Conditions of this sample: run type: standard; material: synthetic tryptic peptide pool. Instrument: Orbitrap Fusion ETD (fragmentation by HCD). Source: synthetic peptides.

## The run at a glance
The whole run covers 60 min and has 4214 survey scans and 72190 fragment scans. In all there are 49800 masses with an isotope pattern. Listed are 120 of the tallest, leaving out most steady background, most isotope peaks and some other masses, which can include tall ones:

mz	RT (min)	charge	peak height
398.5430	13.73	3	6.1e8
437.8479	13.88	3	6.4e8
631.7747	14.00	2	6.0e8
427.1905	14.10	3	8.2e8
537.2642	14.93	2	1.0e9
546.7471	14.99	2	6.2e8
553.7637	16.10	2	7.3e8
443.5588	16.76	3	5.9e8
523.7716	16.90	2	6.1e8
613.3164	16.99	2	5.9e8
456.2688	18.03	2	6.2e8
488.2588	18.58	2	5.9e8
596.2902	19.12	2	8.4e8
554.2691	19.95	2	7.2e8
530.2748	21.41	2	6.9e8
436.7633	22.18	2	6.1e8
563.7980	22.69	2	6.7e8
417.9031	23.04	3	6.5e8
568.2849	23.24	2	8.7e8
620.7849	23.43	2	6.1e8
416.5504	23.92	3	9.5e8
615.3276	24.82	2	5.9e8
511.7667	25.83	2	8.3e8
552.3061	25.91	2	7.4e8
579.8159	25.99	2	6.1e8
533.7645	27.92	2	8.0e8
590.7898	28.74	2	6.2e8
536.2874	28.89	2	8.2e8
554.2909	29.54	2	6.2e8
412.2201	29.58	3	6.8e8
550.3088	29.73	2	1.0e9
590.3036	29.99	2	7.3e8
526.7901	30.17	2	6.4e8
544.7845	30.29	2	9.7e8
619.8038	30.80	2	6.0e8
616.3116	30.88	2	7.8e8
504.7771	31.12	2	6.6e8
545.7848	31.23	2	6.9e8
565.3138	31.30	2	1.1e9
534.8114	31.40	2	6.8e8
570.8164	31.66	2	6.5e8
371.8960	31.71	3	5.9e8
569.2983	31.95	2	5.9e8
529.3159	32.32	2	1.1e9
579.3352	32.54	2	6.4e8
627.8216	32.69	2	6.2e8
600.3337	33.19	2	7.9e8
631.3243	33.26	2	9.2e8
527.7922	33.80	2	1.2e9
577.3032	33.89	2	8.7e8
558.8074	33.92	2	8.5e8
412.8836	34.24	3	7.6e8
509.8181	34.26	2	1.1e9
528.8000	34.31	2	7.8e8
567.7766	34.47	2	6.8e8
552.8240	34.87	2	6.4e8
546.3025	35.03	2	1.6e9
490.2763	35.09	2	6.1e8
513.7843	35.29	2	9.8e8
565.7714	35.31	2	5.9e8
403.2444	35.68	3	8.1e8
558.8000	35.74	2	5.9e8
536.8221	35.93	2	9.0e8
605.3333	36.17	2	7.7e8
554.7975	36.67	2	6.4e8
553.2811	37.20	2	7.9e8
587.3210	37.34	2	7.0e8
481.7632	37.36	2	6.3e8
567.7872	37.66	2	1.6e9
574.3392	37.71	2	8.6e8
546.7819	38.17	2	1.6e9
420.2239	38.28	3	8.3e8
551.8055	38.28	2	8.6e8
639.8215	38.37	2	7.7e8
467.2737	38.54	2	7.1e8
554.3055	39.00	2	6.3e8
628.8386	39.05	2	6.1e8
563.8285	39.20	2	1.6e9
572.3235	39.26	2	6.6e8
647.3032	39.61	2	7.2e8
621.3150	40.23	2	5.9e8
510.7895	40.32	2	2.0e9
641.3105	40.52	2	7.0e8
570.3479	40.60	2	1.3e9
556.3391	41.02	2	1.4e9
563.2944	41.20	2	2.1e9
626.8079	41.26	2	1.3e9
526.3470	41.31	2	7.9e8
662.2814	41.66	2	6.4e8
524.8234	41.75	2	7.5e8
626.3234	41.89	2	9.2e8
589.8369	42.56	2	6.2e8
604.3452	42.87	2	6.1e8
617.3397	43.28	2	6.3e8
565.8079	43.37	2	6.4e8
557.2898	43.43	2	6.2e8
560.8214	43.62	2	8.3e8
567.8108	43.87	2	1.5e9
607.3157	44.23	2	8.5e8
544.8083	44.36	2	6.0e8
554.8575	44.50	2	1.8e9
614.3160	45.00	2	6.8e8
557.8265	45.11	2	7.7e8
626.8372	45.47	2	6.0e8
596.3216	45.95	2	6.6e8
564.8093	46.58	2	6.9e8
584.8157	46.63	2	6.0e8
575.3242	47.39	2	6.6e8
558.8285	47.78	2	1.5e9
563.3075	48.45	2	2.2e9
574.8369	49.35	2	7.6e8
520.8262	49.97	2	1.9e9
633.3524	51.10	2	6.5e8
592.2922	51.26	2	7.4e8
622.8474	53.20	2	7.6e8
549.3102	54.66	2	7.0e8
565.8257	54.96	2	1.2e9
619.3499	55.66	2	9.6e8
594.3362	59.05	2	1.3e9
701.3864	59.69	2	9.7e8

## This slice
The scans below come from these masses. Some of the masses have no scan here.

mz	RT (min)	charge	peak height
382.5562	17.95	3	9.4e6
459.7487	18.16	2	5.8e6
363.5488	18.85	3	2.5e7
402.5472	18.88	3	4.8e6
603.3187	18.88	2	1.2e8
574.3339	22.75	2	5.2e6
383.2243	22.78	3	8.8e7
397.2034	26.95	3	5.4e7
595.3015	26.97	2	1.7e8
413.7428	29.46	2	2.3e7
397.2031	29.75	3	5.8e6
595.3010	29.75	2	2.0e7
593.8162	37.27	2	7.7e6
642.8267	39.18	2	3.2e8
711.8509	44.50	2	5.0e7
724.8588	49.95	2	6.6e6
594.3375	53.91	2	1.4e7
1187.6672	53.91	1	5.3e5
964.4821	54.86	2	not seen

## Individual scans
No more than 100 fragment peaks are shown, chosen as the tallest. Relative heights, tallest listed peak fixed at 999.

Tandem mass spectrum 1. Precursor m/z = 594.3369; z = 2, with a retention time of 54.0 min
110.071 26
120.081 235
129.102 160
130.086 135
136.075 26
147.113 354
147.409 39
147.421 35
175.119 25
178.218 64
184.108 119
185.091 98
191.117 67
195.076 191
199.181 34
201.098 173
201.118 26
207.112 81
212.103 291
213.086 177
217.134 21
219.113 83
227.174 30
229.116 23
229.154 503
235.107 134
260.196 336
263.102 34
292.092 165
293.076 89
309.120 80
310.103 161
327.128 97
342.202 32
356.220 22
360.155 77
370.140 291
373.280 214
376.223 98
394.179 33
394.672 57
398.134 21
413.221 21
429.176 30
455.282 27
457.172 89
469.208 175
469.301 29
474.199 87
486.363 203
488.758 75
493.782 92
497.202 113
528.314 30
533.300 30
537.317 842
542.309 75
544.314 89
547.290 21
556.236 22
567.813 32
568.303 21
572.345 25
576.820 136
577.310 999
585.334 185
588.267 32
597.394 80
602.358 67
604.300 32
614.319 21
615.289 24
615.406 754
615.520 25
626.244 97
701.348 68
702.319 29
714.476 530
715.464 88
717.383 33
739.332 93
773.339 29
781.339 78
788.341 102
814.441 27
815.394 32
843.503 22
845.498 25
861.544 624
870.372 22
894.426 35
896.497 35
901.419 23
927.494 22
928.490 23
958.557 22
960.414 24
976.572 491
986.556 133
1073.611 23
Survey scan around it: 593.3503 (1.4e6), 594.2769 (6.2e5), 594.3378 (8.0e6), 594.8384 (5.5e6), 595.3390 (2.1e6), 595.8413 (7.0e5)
Ions assigned: 147.113 is y1 +K, 260.196 is y2 +L, 373.280 is y3 +L, 486.363 is y4 +L, 615.406 is y5 +E, 714.476 is y6 +V, 861.544 is y7 +F, 976.572 is y8 +D, 1073.611 is y9 +P, 537.317 is y9 2+, 212.103 is b2 +NP, 327.128 is b3 +D, 474.199 is b4 +F, 815.394 is b7 +VEL, 129.102 is y1-H2O, 130.086 is y1-NH3, 597.394 is y5-H2O, 958.557 is y8-H2O, 528.314 is y9-H2O 2+, 195.076 is b2-NH3, 309.120 is b3-H2O, 310.103 is b3-NH3, 457.172 is b4-NH3, 556.236 is b5-NH3, 184.108 is a2, 585.334 is precursor-H2O 2+, 185.091 is PD-CO internal, 199.181 is LL-CO internal, 213.086 is PD internal, 227.174 is LL internal, 229.116 is VE internal, 235.107 is DF-CO internal, 263.102 is DF internal, 342.202 is VEL internal, 356.220 is ELL internal, 360.155 is PDF internal, 455.282 is VELL internal, 469.301 is ELLL internal, 588.267 is PDFVE internal, 701.348 is PDFVEL internal, 120.081 is imm(F)
Candidate: NPDFVELLLK
Posterior probability: 0.99

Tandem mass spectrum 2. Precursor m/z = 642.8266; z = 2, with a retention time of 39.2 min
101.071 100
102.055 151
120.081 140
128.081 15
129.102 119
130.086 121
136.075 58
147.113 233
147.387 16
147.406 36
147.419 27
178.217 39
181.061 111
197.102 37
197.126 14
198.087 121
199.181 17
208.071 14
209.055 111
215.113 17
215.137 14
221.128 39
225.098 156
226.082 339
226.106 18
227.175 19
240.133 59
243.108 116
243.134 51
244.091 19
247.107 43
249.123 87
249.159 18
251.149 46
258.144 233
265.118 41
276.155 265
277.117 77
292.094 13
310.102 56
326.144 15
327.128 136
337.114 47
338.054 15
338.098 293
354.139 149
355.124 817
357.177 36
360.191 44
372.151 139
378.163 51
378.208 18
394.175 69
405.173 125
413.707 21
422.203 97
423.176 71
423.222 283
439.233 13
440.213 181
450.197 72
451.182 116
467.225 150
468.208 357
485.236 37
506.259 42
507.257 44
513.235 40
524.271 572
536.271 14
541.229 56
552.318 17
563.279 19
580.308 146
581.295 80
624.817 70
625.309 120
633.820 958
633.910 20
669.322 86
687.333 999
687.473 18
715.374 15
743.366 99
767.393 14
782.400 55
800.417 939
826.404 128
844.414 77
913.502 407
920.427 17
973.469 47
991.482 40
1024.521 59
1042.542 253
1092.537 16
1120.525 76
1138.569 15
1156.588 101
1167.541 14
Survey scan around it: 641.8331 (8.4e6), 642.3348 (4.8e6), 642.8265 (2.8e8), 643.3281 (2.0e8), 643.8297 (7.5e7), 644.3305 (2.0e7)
Ions assigned: 147.113 is y1 +K, 276.155 is y2 +E, 423.222 is y3 +F, 524.271 is y4 +T, 687.333 is y5 +Y, 800.417 is y6 +L, 913.502 is y7 +L, 1042.542 is y8 +E, 1156.588 is y9 +N, 243.108 is b2 +QN, 372.151 is b3 +E, 485.236 is b4 +L, 129.102 is y1-H2O, 130.086 is y1-NH3, 258.144 is y2-H2O, 506.259 is y4-H2O, 669.322 is y5-H2O, 782.400 is y6-H2O, 225.098 is b2-H2O, 226.082 is b2-NH3, 354.139 is b3-H2O, 355.124 is b3-NH3, 467.225 is b4-H2O, 468.208 is b4-NH3, 580.308 is b5-H2O, 581.295 is b5-NH3, 743.366 is b6-H2O, 844.414 is b7-H2O, 991.482 is b8-H2O, 1120.525 is b9-H2O, 101.071 is a1, 215.113 is a2, 633.820 is precursor-H2O 2+, 199.181 is LL-CO internal, 215.137 is EL-CO internal, 221.128 is TF-CO internal, 227.175 is LL internal, 243.134 is EL internal, 244.091 is NE internal, 247.107 is YT-H2O internal, 249.123 is TF internal, 265.118 is YT internal, 277.117 is FE internal, 357.177 is NEL internal, 360.191 is LYT-H2O internal, 378.163 is TFE internal, 378.208 is LYT internal, 541.229 is YTFE internal, 102.055 is imm(E), 120.081 is imm(F), 136.075 is imm(Y)
Candidate: QNELLYTFEK
Posterior probability: 0.99

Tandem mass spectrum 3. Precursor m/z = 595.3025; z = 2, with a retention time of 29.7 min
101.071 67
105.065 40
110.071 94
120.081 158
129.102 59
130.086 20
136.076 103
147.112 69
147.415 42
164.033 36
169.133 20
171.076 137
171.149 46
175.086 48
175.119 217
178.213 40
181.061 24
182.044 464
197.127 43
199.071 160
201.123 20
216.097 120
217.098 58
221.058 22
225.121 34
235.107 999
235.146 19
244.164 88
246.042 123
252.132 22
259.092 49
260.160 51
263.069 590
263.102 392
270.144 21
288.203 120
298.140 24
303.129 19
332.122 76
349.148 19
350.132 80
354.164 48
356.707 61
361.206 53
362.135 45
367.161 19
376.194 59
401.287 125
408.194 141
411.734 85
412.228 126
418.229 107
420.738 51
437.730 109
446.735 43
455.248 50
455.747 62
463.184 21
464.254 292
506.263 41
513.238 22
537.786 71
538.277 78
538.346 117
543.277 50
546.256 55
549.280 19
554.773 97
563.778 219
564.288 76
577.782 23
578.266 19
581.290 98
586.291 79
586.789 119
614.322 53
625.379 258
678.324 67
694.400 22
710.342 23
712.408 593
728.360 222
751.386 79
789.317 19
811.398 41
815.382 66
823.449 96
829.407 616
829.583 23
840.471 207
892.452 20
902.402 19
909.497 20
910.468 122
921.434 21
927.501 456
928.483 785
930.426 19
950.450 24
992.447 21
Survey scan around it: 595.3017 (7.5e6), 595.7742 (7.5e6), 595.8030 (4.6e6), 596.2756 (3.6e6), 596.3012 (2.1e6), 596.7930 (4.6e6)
Ions assigned: 175.119 is y1 +R, 288.203 is y2 +L, 401.287 is y3 +L, 538.346 is y4 +H, 625.379 is y5 +S, 712.408 is y6 +S, 356.707 is y6 2+, 840.471 is y7 +Q, 420.738 is y7 2+, 927.501 is y8 +S, 464.254 is y8 2+, 537.786 is y9 2+ +F, 263.102 is b2 +DF, 350.132 is b3 +S, 789.317 is b7, 902.402 is b8 +L, 694.400 is y6-H2O, 823.449 is y7-NH3, 411.734 is y7-H2O 2+, 412.228 is y7-NH3 2+, 909.497 is y8-H2O, 910.468 is y8-NH3, 455.248 is y8-H2O 2+, 332.122 is b3-H2O, 235.107 is a2, 586.291 is precursor-H2O 2+, 586.789 is precursor-NH3 2+, 216.097 is SQ internal, 303.129 is SQS internal, 101.071 is imm(Q), 110.071 is imm(H), 120.081 is imm(F)
Candidate: DFSQSSHLLR
Posterior probability: 0.99

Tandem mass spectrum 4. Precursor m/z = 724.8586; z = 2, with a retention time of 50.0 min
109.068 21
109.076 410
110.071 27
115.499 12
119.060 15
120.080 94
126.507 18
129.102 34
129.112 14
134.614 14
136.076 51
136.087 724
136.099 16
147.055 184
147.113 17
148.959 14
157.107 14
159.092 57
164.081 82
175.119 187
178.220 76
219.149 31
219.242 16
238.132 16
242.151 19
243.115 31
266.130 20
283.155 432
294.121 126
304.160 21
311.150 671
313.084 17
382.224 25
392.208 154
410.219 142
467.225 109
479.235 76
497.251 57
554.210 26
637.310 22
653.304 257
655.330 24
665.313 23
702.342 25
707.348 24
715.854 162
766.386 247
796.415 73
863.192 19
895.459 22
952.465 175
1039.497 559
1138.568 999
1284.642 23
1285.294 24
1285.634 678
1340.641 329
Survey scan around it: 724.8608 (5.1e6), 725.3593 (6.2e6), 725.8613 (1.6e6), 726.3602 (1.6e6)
Ions assigned: 175.119 is y1 +R, 304.160 is y2 +E, 467.225 is y3 +Y, 653.304 is y4 +W, 766.386 is y5 +L, 952.465 is y6 +W, 1039.497 is y7 +S, 1138.568 is y8 +V, 1285.634 is y9 +F, 164.081 is b1 +(+26)-H, 311.150 is b2 +F, 410.219 is b3 +V, 497.251 is b4 +S, 796.415 is b6 +WL, 157.107 is y1-H2O, 392.208 is b3-H2O, 479.235 is b4-H2O, 665.313 is b5-H2O, 136.087 is a1, 283.155 is a2, 382.224 is a3, 715.854 is precursor-H2O 2+, 110.071 is imm(H), 120.080 is imm(F), 129.112 is imm(R), 136.076 is imm(Y), 159.092 is imm(W)
Candidate: (+26)-HFVSWLWYER
Posterior probability: 0.75

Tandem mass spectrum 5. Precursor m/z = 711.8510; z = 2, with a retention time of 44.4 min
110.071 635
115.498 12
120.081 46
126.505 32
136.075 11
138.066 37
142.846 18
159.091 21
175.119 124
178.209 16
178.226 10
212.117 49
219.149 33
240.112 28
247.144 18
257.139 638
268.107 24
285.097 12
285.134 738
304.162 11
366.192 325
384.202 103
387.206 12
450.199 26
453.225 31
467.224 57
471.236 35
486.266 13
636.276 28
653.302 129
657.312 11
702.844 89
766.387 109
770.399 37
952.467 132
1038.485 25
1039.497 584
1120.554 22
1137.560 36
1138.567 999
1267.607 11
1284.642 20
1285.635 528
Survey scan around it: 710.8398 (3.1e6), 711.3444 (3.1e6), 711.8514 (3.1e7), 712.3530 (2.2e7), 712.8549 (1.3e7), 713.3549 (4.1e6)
Ions assigned: 175.119 is y1 +R, 304.162 is y2 +E, 467.224 is y3 +Y, 653.302 is y4 +W, 766.387 is y5 +L, 952.467 is y6 +W, 1039.497 is y7 +S, 1138.567 is y8 +V, 1285.635 is y9 +F, 285.134 is b2 +HF, 384.202 is b3 +V, 471.236 is b4 +S, 657.312 is b5 +W, 770.399 is b6 +L, 450.199 is y3-NH3, 636.276 is y4-NH3, 1120.554 is y8-H2O, 366.192 is b3-H2O, 453.225 is b4-H2O, 257.139 is a2, 702.844 is precursor-H2O 2+, 219.149 is FV-CO internal, 247.144 is FV internal, 387.206 is SWL internal, 486.266 is VSWL internal, 110.071 is imm(H), 120.081 is imm(F), 136.075 is imm(Y), 159.091 is imm(W)
Candidate: HFVSWLWYER
Posterior probability: 0.99

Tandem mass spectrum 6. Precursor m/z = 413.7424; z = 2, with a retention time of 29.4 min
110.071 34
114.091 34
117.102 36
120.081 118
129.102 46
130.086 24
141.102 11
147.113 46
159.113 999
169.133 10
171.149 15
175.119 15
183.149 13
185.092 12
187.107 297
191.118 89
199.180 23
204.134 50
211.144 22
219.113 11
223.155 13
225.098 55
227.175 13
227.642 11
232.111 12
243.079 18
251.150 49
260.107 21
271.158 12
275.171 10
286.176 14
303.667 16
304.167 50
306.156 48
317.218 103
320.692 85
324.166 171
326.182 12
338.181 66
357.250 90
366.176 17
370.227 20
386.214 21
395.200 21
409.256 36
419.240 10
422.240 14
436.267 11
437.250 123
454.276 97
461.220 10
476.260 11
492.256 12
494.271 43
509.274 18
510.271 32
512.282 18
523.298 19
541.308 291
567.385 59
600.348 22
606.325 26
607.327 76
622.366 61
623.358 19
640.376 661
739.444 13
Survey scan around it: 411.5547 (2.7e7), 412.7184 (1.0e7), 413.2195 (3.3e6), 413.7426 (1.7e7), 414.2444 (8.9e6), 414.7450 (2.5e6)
Ions assigned: 147.113 is y1 +K, 204.134 is y2 +G, 317.218 is y3 +L, 454.276 is y4 +H, 227.642 is y4 2+, 541.308 is y5 +S, 271.158 is y5 2+, 640.376 is y6 +V, 320.692 is y6 2+, 739.444 is y7 +V, 370.227 is y7 2+, 187.107 is b2 +SV, 286.176 is b3 +V, 510.271 is b5 +SH, 129.102 is y1-H2O, 130.086 is y1-NH3, 436.267 is y4-H2O, 437.250 is y4-NH3, 523.298 is y5-H2O, 622.366 is y6-H2O, 492.256 is b5-H2O, 159.113 is a2, 223.155 is HL-CO internal, 225.098 is SH internal, 251.150 is HL internal, 306.156 is VSH-H2O internal, 324.166 is VSH internal, 338.181 is SHL internal, 395.200 is SHLG internal, 110.071 is imm(H)
Candidate: SVVSHLGK
Posterior probability: 0.99

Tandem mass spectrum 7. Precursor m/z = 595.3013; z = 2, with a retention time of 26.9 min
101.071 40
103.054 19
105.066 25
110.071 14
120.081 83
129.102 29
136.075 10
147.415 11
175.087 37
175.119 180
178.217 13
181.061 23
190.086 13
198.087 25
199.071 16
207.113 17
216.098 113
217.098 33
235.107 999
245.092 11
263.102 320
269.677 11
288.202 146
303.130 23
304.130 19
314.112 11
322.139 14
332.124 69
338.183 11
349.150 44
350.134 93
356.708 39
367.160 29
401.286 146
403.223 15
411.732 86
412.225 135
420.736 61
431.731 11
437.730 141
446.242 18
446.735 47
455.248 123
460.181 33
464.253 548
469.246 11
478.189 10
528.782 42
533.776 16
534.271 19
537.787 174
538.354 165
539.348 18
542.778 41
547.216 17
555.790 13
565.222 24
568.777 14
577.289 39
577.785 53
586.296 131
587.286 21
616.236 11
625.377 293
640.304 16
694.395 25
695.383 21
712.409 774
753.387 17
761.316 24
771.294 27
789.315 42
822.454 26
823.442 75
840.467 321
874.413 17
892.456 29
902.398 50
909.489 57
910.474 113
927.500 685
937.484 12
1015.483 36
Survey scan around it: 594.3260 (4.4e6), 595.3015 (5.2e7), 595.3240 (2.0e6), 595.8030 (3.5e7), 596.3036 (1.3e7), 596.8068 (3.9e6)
The same precursor as scan 3, but 3 min earlier. The peaks in common include that scan's y5, y6, y6 2+, y7, y7 2+, y8, y8 2+ and y9 2+.
Ions assigned: 175.119 is y1 +R, 288.202 is y2 +L, 401.286 is y3 +L, 625.377 is y5 +SH, 712.409 is y6 +S, 356.708 is y6 2+, 840.467 is y7 +Q, 420.736 is y7 2+, 927.500 is y8 +S, 464.253 is y8 2+, 537.787 is y9 2+ +F, 263.102 is b2 +DF, 350.134 is b3 +S, 478.189 is b4 +Q, 565.222 is b5 +S, 789.315 is b7 +SH, 902.398 is b8 +L, 1015.483 is b9 +L, 694.395 is y6-H2O, 695.383 is y6-NH3, 822.454 is y7-H2O, 823.442 is y7-NH3, 411.732 is y7-H2O 2+, 412.225 is y7-NH3 2+, 909.489 is y8-H2O, 910.474 is y8-NH3, 455.248 is y8-H2O 2+, 528.782 is y9-H2O 2+, 245.092 is b2-H2O, 332.124 is b3-H2O, 460.181 is b4-H2O, 547.216 is b5-H2O, 235.107 is a2, 322.139 is a3, 761.316 is a7, 874.413 is a8, 586.296 is precursor-H2O 2+, 198.087 is SQ-H2O internal, 216.098 is SQ internal, 303.130 is SQS internal, 338.183 is SHL internal, 101.071 is imm(Q), 110.071 is imm(H), 120.081 is imm(F), 217.098 is SQ internal isotope
Candidate: DFSQSSHLLR
Posterior probability: 0.99

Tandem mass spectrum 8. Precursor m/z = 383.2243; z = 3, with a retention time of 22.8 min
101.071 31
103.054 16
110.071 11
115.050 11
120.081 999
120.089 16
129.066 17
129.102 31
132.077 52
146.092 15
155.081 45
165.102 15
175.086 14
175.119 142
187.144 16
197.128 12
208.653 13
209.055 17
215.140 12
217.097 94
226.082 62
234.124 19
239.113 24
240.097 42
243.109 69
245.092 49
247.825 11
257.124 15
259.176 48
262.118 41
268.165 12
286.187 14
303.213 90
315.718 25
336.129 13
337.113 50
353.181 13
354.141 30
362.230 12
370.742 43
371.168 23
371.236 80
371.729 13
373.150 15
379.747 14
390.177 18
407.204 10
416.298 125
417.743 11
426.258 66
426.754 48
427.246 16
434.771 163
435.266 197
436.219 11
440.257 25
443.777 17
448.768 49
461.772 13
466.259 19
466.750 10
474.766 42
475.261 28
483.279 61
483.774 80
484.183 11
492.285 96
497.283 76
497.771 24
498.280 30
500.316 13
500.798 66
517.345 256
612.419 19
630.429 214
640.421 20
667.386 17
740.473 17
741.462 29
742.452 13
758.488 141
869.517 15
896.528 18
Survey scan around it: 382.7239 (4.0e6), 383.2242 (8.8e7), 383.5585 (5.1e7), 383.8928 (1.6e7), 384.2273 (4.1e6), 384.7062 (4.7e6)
Ions assigned: 175.119 is y1 +R, 303.213 is y2 +K, 416.298 is y3 +L, 208.653 is y3 2+, 517.345 is y4 +T, 259.176 is y4 2+, 630.429 is y5 +L, 315.718 is y5 2+, 758.488 is y6 +Q, 379.747 is y6 2+, 443.777 is y7 2+ +Q, 500.798 is y8 2+ +N, 262.118 is b2 +FN, 390.177 is b3 +Q, 286.187 is y2-NH3, 500.316 is y4-NH3, 612.419 is y5-H2O, 740.473 is y6-H2O, 741.462 is y6-NH3, 370.742 is y6-H2O 2+, 371.236 is y6-NH3 2+, 869.517 is y7-NH3, 434.771 is y7-H2O 2+, 435.266 is y7-NH3 2+, 492.285 is y8-NH3 2+, 245.092 is b2-NH3, 373.150 is b3-NH3, 234.124 is a2, 187.144 is LT-CO internal, 197.128 is LT-H2O internal, 215.140 is LT internal, 243.109 is NQ internal, 257.124 is QQ internal, 371.168 is NQQ internal, 101.071 is imm(Q), 120.081 is imm(F)
Candidate: FNQQLTLKR
Posterior probability: 0.99

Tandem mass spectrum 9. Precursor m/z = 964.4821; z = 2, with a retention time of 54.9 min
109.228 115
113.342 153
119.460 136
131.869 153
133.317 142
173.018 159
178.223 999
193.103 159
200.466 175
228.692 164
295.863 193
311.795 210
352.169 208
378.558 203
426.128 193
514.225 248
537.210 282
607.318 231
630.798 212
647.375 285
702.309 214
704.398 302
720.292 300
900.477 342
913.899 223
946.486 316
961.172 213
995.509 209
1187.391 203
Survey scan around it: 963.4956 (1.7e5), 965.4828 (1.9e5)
Ions assigned: nothing assigned
Candidate: none found

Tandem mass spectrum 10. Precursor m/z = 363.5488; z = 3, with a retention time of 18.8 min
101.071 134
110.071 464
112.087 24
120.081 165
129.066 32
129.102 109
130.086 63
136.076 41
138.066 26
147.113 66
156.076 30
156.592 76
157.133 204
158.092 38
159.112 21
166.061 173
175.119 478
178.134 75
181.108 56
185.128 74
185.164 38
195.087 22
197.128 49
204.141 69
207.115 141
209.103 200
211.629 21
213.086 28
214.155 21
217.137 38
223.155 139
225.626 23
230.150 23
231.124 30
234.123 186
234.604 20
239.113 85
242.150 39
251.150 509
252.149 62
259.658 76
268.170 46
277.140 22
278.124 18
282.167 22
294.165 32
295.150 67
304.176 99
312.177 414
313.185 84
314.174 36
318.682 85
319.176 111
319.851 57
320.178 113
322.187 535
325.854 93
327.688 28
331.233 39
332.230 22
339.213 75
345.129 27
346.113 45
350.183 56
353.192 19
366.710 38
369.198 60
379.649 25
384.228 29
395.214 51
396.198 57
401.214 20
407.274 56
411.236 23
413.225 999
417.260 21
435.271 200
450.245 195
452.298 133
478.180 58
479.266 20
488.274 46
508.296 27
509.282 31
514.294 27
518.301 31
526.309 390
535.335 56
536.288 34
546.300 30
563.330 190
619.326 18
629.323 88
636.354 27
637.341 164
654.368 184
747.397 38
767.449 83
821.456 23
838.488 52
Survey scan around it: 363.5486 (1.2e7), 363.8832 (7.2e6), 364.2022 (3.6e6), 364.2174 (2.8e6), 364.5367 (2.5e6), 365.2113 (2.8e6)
Ions assigned: 175.119 is y1 +R, 312.177 is y2 +H, 156.592 is y2 2+, 413.225 is y3 +T, 207.115 is y3 2+, 526.309 is y4 +I, 654.368 is y5 +Q, 327.688 is y5 2+, 767.449 is y6 +L, 384.228 is y6 2+, 838.488 is y7 +A, 488.274 is y8 2+ +H, 325.854 is y8 3+, 251.150 is b2 +LH, 322.187 is b3 +A, 435.271 is b4 +L, 563.330 is b5 +Q, 282.167 is b5 2+, 158.092 is y1-NH3, 294.165 is y2-H2O, 295.150 is y2-NH3, 395.214 is y3-H2O, 396.198 is y3-NH3, 508.296 is y4-H2O, 509.282 is y4-NH3, 636.354 is y5-H2O, 637.341 is y5-NH3, 318.682 is y5-H2O 2+, 319.176 is y5-NH3 2+, 821.456 is y7-NH3, 411.236 is y7-NH3 2+, 479.266 is y8-H2O 2+, 304.176 is b3-H2O, 417.260 is b4-H2O, 546.300 is b5-NH3, 223.155 is a2, 407.274 is a4, 535.335 is a5, 157.133 is AL-CO internal, 181.108 is HA-CO internal, 185.128 is AL internal, 209.103 is HA internal, 214.155 is LQ-CO internal, 239.113 is TH internal, 242.150 is LQ internal, 313.185 is ALQ internal, 450.245 is HALQ internal, 101.071 is imm(Q), 110.071 is imm(H), 112.087 is imm(R-NH3), 252.149 is b2 isotope
Candidate: LHALQITHR
Posterior probability: 0.99

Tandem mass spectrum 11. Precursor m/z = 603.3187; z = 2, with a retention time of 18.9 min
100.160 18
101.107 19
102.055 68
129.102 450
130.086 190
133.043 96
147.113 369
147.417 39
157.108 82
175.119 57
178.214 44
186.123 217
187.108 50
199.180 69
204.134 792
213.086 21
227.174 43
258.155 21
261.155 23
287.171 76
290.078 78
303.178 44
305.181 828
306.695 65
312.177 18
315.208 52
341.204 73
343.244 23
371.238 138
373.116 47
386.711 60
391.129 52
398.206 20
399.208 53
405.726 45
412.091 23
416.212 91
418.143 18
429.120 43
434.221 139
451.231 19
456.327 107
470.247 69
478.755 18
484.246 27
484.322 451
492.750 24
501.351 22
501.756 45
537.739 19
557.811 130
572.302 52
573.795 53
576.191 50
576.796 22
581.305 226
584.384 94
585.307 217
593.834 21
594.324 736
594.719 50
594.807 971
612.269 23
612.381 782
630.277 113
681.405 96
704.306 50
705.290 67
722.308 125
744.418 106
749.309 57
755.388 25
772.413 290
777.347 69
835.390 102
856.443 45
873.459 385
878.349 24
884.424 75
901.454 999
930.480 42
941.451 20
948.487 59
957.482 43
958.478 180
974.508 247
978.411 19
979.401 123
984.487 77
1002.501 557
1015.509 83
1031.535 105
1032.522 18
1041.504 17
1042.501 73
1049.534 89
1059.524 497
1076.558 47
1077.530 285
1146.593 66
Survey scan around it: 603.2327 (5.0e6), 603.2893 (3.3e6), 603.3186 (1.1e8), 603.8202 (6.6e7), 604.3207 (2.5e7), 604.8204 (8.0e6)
Ions assigned: 147.113 is y1 +K, 204.134 is y2 +G, 305.181 is y3 +T, 434.221 is y4 +E, 722.308 is y6 +QC(cam), 835.390 is y7 +L, 948.487 is y8 +L, 1049.534 is y9 +T, 258.155 is b2 +RT, 371.238 is b3 +L, 484.322 is b4 +L, 612.381 is b5 +Q, 306.695 is b5 2+, 772.413 is b6 +C(cam), 386.711 is b6 2+, 901.454 is b7 +E, 451.231 is b7 2+, 1002.501 is b8 +T, 501.756 is b8 2+, 1059.524 is b9 +G, 129.102 is y1-H2O, 130.086 is y1-NH3, 186.123 is y2-H2O, 187.108 is y2-NH3, 287.171 is y3-H2O, 416.212 is y4-H2O, 704.306 is y6-H2O, 705.290 is y6-NH3, 930.480 is y8-H2O, 755.388 is b6-NH3, 884.424 is b7-NH3, 984.487 is b8-H2O, 492.750 is b8-H2O 2+, 1041.504 is b9-H2O, 1042.501 is b9-NH3, 343.244 is a3, 456.327 is a4, 584.384 is a5, 744.418 is a6, 873.459 is a7, 974.508 is a8, 1031.535 is a9, 594.807 is precursor-NH3 2+, 199.180 is LL-CO internal, 227.174 is LL internal, 290.078 is C(cam)E internal, 373.116 is C(cam)ET-H2O internal, 391.129 is C(cam)ET internal, 418.143 is QC(cam)E internal, 101.107 is imm(K), 102.055 is imm(E), 133.043 is imm(C(cam)), 1032.522 is a9 isotope
Candidate: RTLLQC(cam)ETGK
Posterior probability: 0.99

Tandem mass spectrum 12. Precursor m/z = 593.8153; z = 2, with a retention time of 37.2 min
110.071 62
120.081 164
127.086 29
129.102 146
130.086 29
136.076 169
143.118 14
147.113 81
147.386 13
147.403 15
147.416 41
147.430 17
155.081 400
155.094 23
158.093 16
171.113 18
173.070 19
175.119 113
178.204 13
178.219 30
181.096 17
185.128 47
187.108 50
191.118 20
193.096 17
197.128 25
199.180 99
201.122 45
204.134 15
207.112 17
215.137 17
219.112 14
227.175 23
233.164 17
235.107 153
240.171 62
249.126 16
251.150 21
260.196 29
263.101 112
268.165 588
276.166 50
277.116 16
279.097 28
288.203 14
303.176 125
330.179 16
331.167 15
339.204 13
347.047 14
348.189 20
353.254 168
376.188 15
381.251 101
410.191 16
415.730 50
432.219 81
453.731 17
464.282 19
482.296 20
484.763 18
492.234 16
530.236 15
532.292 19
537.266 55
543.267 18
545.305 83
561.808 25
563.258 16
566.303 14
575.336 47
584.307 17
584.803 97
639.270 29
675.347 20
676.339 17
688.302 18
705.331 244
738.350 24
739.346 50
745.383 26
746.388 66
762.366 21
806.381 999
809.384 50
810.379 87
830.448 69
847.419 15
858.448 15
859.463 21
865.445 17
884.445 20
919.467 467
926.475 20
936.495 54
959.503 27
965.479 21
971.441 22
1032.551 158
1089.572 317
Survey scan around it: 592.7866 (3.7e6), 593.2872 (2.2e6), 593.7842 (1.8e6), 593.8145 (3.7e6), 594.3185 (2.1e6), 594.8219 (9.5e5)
Ions assigned: nothing assigned
Candidate: no confident match

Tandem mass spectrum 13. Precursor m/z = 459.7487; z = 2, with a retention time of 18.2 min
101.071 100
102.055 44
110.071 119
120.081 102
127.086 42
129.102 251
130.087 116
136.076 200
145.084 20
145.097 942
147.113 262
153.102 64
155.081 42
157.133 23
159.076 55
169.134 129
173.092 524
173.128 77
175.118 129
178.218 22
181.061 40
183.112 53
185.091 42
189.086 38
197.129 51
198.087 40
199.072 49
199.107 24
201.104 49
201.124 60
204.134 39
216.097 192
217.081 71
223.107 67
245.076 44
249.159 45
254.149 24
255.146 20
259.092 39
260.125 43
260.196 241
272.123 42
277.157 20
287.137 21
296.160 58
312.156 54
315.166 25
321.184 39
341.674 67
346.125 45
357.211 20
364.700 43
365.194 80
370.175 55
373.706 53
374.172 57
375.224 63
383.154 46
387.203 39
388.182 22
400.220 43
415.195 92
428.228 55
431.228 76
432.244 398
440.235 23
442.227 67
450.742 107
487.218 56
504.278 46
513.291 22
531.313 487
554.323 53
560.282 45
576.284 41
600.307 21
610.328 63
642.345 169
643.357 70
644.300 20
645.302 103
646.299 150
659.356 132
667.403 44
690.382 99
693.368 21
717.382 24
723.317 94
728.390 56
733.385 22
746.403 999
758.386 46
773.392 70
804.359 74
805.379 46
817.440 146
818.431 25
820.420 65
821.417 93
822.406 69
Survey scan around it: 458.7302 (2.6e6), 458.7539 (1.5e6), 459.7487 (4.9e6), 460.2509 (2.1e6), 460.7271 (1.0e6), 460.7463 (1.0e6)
Ions assigned: 147.113 is y1 +K, 260.196 is y2 +L, 375.224 is y3 +D, 432.244 is y4 +G, 531.313 is y5 +V, 746.403 is y7 +SQ, 373.706 is y7 2+, 817.440 is y8 +A, 173.092 is b2 +TA, 260.125 is b3 +S, 388.182 is b4 +Q, 129.102 is y1-H2O, 130.087 is y1-NH3, 357.211 is y3-H2O, 642.345 is y6-NH3, 321.184 is y6-H2O 2+, 728.390 is y7-H2O, 364.700 is y7-H2O 2+, 365.194 is y7-NH3 2+, 400.220 is y8-H2O 2+, 155.081 is b2-H2O, 370.175 is b4-H2O, 145.097 is a2, 450.742 is precursor-H2O 2+, 159.076 is AS internal, 198.087 is SQ-H2O internal, 216.097 is SQ internal, 272.123 is VGD internal, 287.137 is ASQ internal, 315.166 is SQV internal, 101.071 is imm(Q), 643.357 is y6-NH3 isotope, 818.431 is y8 isotope
Candidate: TASQVGDLK
Posterior probability: 0.99

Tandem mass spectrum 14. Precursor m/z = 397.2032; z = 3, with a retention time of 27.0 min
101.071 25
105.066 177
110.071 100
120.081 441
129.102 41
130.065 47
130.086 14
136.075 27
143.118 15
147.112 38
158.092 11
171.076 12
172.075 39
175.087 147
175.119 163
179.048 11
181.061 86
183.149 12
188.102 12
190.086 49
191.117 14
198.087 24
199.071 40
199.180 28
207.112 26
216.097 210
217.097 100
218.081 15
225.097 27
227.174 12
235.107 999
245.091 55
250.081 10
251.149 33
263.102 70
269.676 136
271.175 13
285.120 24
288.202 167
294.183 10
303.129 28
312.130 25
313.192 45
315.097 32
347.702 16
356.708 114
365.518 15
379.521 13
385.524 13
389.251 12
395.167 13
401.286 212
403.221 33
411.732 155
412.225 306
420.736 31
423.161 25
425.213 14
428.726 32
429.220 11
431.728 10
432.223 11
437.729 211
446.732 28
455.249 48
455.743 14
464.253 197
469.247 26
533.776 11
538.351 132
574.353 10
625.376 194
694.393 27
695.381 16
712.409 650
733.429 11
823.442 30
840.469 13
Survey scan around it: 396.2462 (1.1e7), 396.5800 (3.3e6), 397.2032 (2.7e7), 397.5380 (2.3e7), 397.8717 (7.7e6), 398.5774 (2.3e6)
Same neutral mass as scan 7, at another charge and at about the same time. Recurring here: scan 7's y2, y3, y5, y6, y6 2+, y7, y7 2+ and y8 2+.
Ions assigned: 175.119 is y1 +R, 288.202 is y2 +L, 401.286 is y3 +L, 269.676 is y4 2+ +H, 625.376 is y5 +S, 313.192 is y5 2+, 712.409 is y6 +S, 356.708 is y6 2+, 840.469 is y7 +Q, 420.736 is y7 2+, 464.253 is y8 2+ +S, 263.102 is b2 +DF, 158.092 is y1-NH3, 271.175 is y2-NH3, 694.393 is y6-H2O, 695.381 is y6-NH3, 347.702 is y6-H2O 2+, 823.442 is y7-NH3, 411.732 is y7-H2O 2+, 412.225 is y7-NH3 2+, 455.249 is y8-H2O 2+, 455.743 is y8-NH3 2+, 245.091 is b2-H2O, 235.107 is a2, 188.102 is SQ-CO internal, 198.087 is SQ-H2O internal, 199.180 is LL-CO internal, 216.097 is SQ internal, 225.097 is SH internal, 227.174 is LL internal, 251.149 is HL internal, 285.120 is SQS-H2O internal, 303.129 is SQS internal, 312.130 is SSH internal, 425.213 is SSHL internal, 101.071 is imm(Q), 110.071 is imm(H), 120.081 is imm(F)
Candidate: DFSQSSHLLR
Posterior probability: 0.99

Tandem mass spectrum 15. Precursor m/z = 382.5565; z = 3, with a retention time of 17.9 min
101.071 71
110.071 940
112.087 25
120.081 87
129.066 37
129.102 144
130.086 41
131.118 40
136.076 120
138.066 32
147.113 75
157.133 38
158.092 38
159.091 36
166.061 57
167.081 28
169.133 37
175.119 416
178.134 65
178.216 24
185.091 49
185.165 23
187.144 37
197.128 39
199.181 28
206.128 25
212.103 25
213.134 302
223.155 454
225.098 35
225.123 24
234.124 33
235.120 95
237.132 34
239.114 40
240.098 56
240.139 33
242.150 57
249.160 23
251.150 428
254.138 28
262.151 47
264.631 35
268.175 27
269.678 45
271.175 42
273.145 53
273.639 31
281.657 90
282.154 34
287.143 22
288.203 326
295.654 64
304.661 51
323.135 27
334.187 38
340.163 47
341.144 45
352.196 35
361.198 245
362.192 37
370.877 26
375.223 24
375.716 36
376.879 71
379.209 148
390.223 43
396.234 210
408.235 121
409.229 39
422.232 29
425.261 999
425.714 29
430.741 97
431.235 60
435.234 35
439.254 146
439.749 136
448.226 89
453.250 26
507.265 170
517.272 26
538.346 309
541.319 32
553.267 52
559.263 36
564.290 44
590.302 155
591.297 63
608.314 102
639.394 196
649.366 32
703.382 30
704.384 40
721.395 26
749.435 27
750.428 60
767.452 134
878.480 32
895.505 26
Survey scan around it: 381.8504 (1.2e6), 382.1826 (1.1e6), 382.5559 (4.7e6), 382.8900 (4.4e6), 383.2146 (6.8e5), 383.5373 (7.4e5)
Ions assigned: 175.119 is y1 +R, 288.203 is y2 +I, 425.261 is y3 +H, 213.134 is y3 2+, 538.346 is y4 +I, 269.678 is y4 2+, 639.394 is y5 +T, 767.452 is y6 +Q, 242.150 is b2 +IQ, 379.209 is b3 +H, 507.265 is b4 +Q, 254.138 is b4 2+, 608.314 is b5 +T, 304.661 is b5 2+, 721.395 is b6 +I, 158.092 is y1-NH3, 271.175 is y2-NH3, 408.235 is y3-NH3, 749.435 is y6-H2O, 750.428 is y6-NH3, 375.223 is y6-H2O 2+, 375.716 is y6-NH3 2+, 225.123 is b2-NH3, 590.302 is b5-H2O, 295.654 is b5-H2O 2+, 703.382 is b6-H2O, 352.196 is b6-H2O 2+, 376.879 is precursor-NH3 3+, 223.155 is IH-CO internal, 251.150 is IH internal, 101.071 is imm(Q), 110.071 is imm(H), 112.087 is imm(R-NH3), 591.297 is b5-H2O isotope
Candidate: IQHQTIHIR
Posterior probability: 0.99

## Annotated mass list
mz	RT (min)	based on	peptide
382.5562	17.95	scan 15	IQHQTIHIR
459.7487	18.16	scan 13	TASQVGDLK
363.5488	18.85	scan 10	LHALQITHR
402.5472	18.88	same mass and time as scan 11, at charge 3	RTLLQC(cam)ETGK
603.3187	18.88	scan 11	RTLLQC(cam)ETGK
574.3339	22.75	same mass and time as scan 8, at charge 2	FNQQLTLKR
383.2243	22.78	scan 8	FNQQLTLKR
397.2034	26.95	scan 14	DFSQSSHLLR
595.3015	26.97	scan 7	DFSQSSHLLR
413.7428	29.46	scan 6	SVVSHLGK
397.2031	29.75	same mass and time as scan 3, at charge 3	DFSQSSHLLR
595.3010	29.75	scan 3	DFSQSSHLLR
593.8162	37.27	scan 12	unassigned
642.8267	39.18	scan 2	QNELLYTFEK
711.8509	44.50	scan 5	HFVSWLWYER
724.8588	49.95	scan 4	(+26)-HFVSWLWYER (uncertain)
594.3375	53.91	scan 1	NPDFVELLLK
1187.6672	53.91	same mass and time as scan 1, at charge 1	NPDFVELLLK
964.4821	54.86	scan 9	unassigned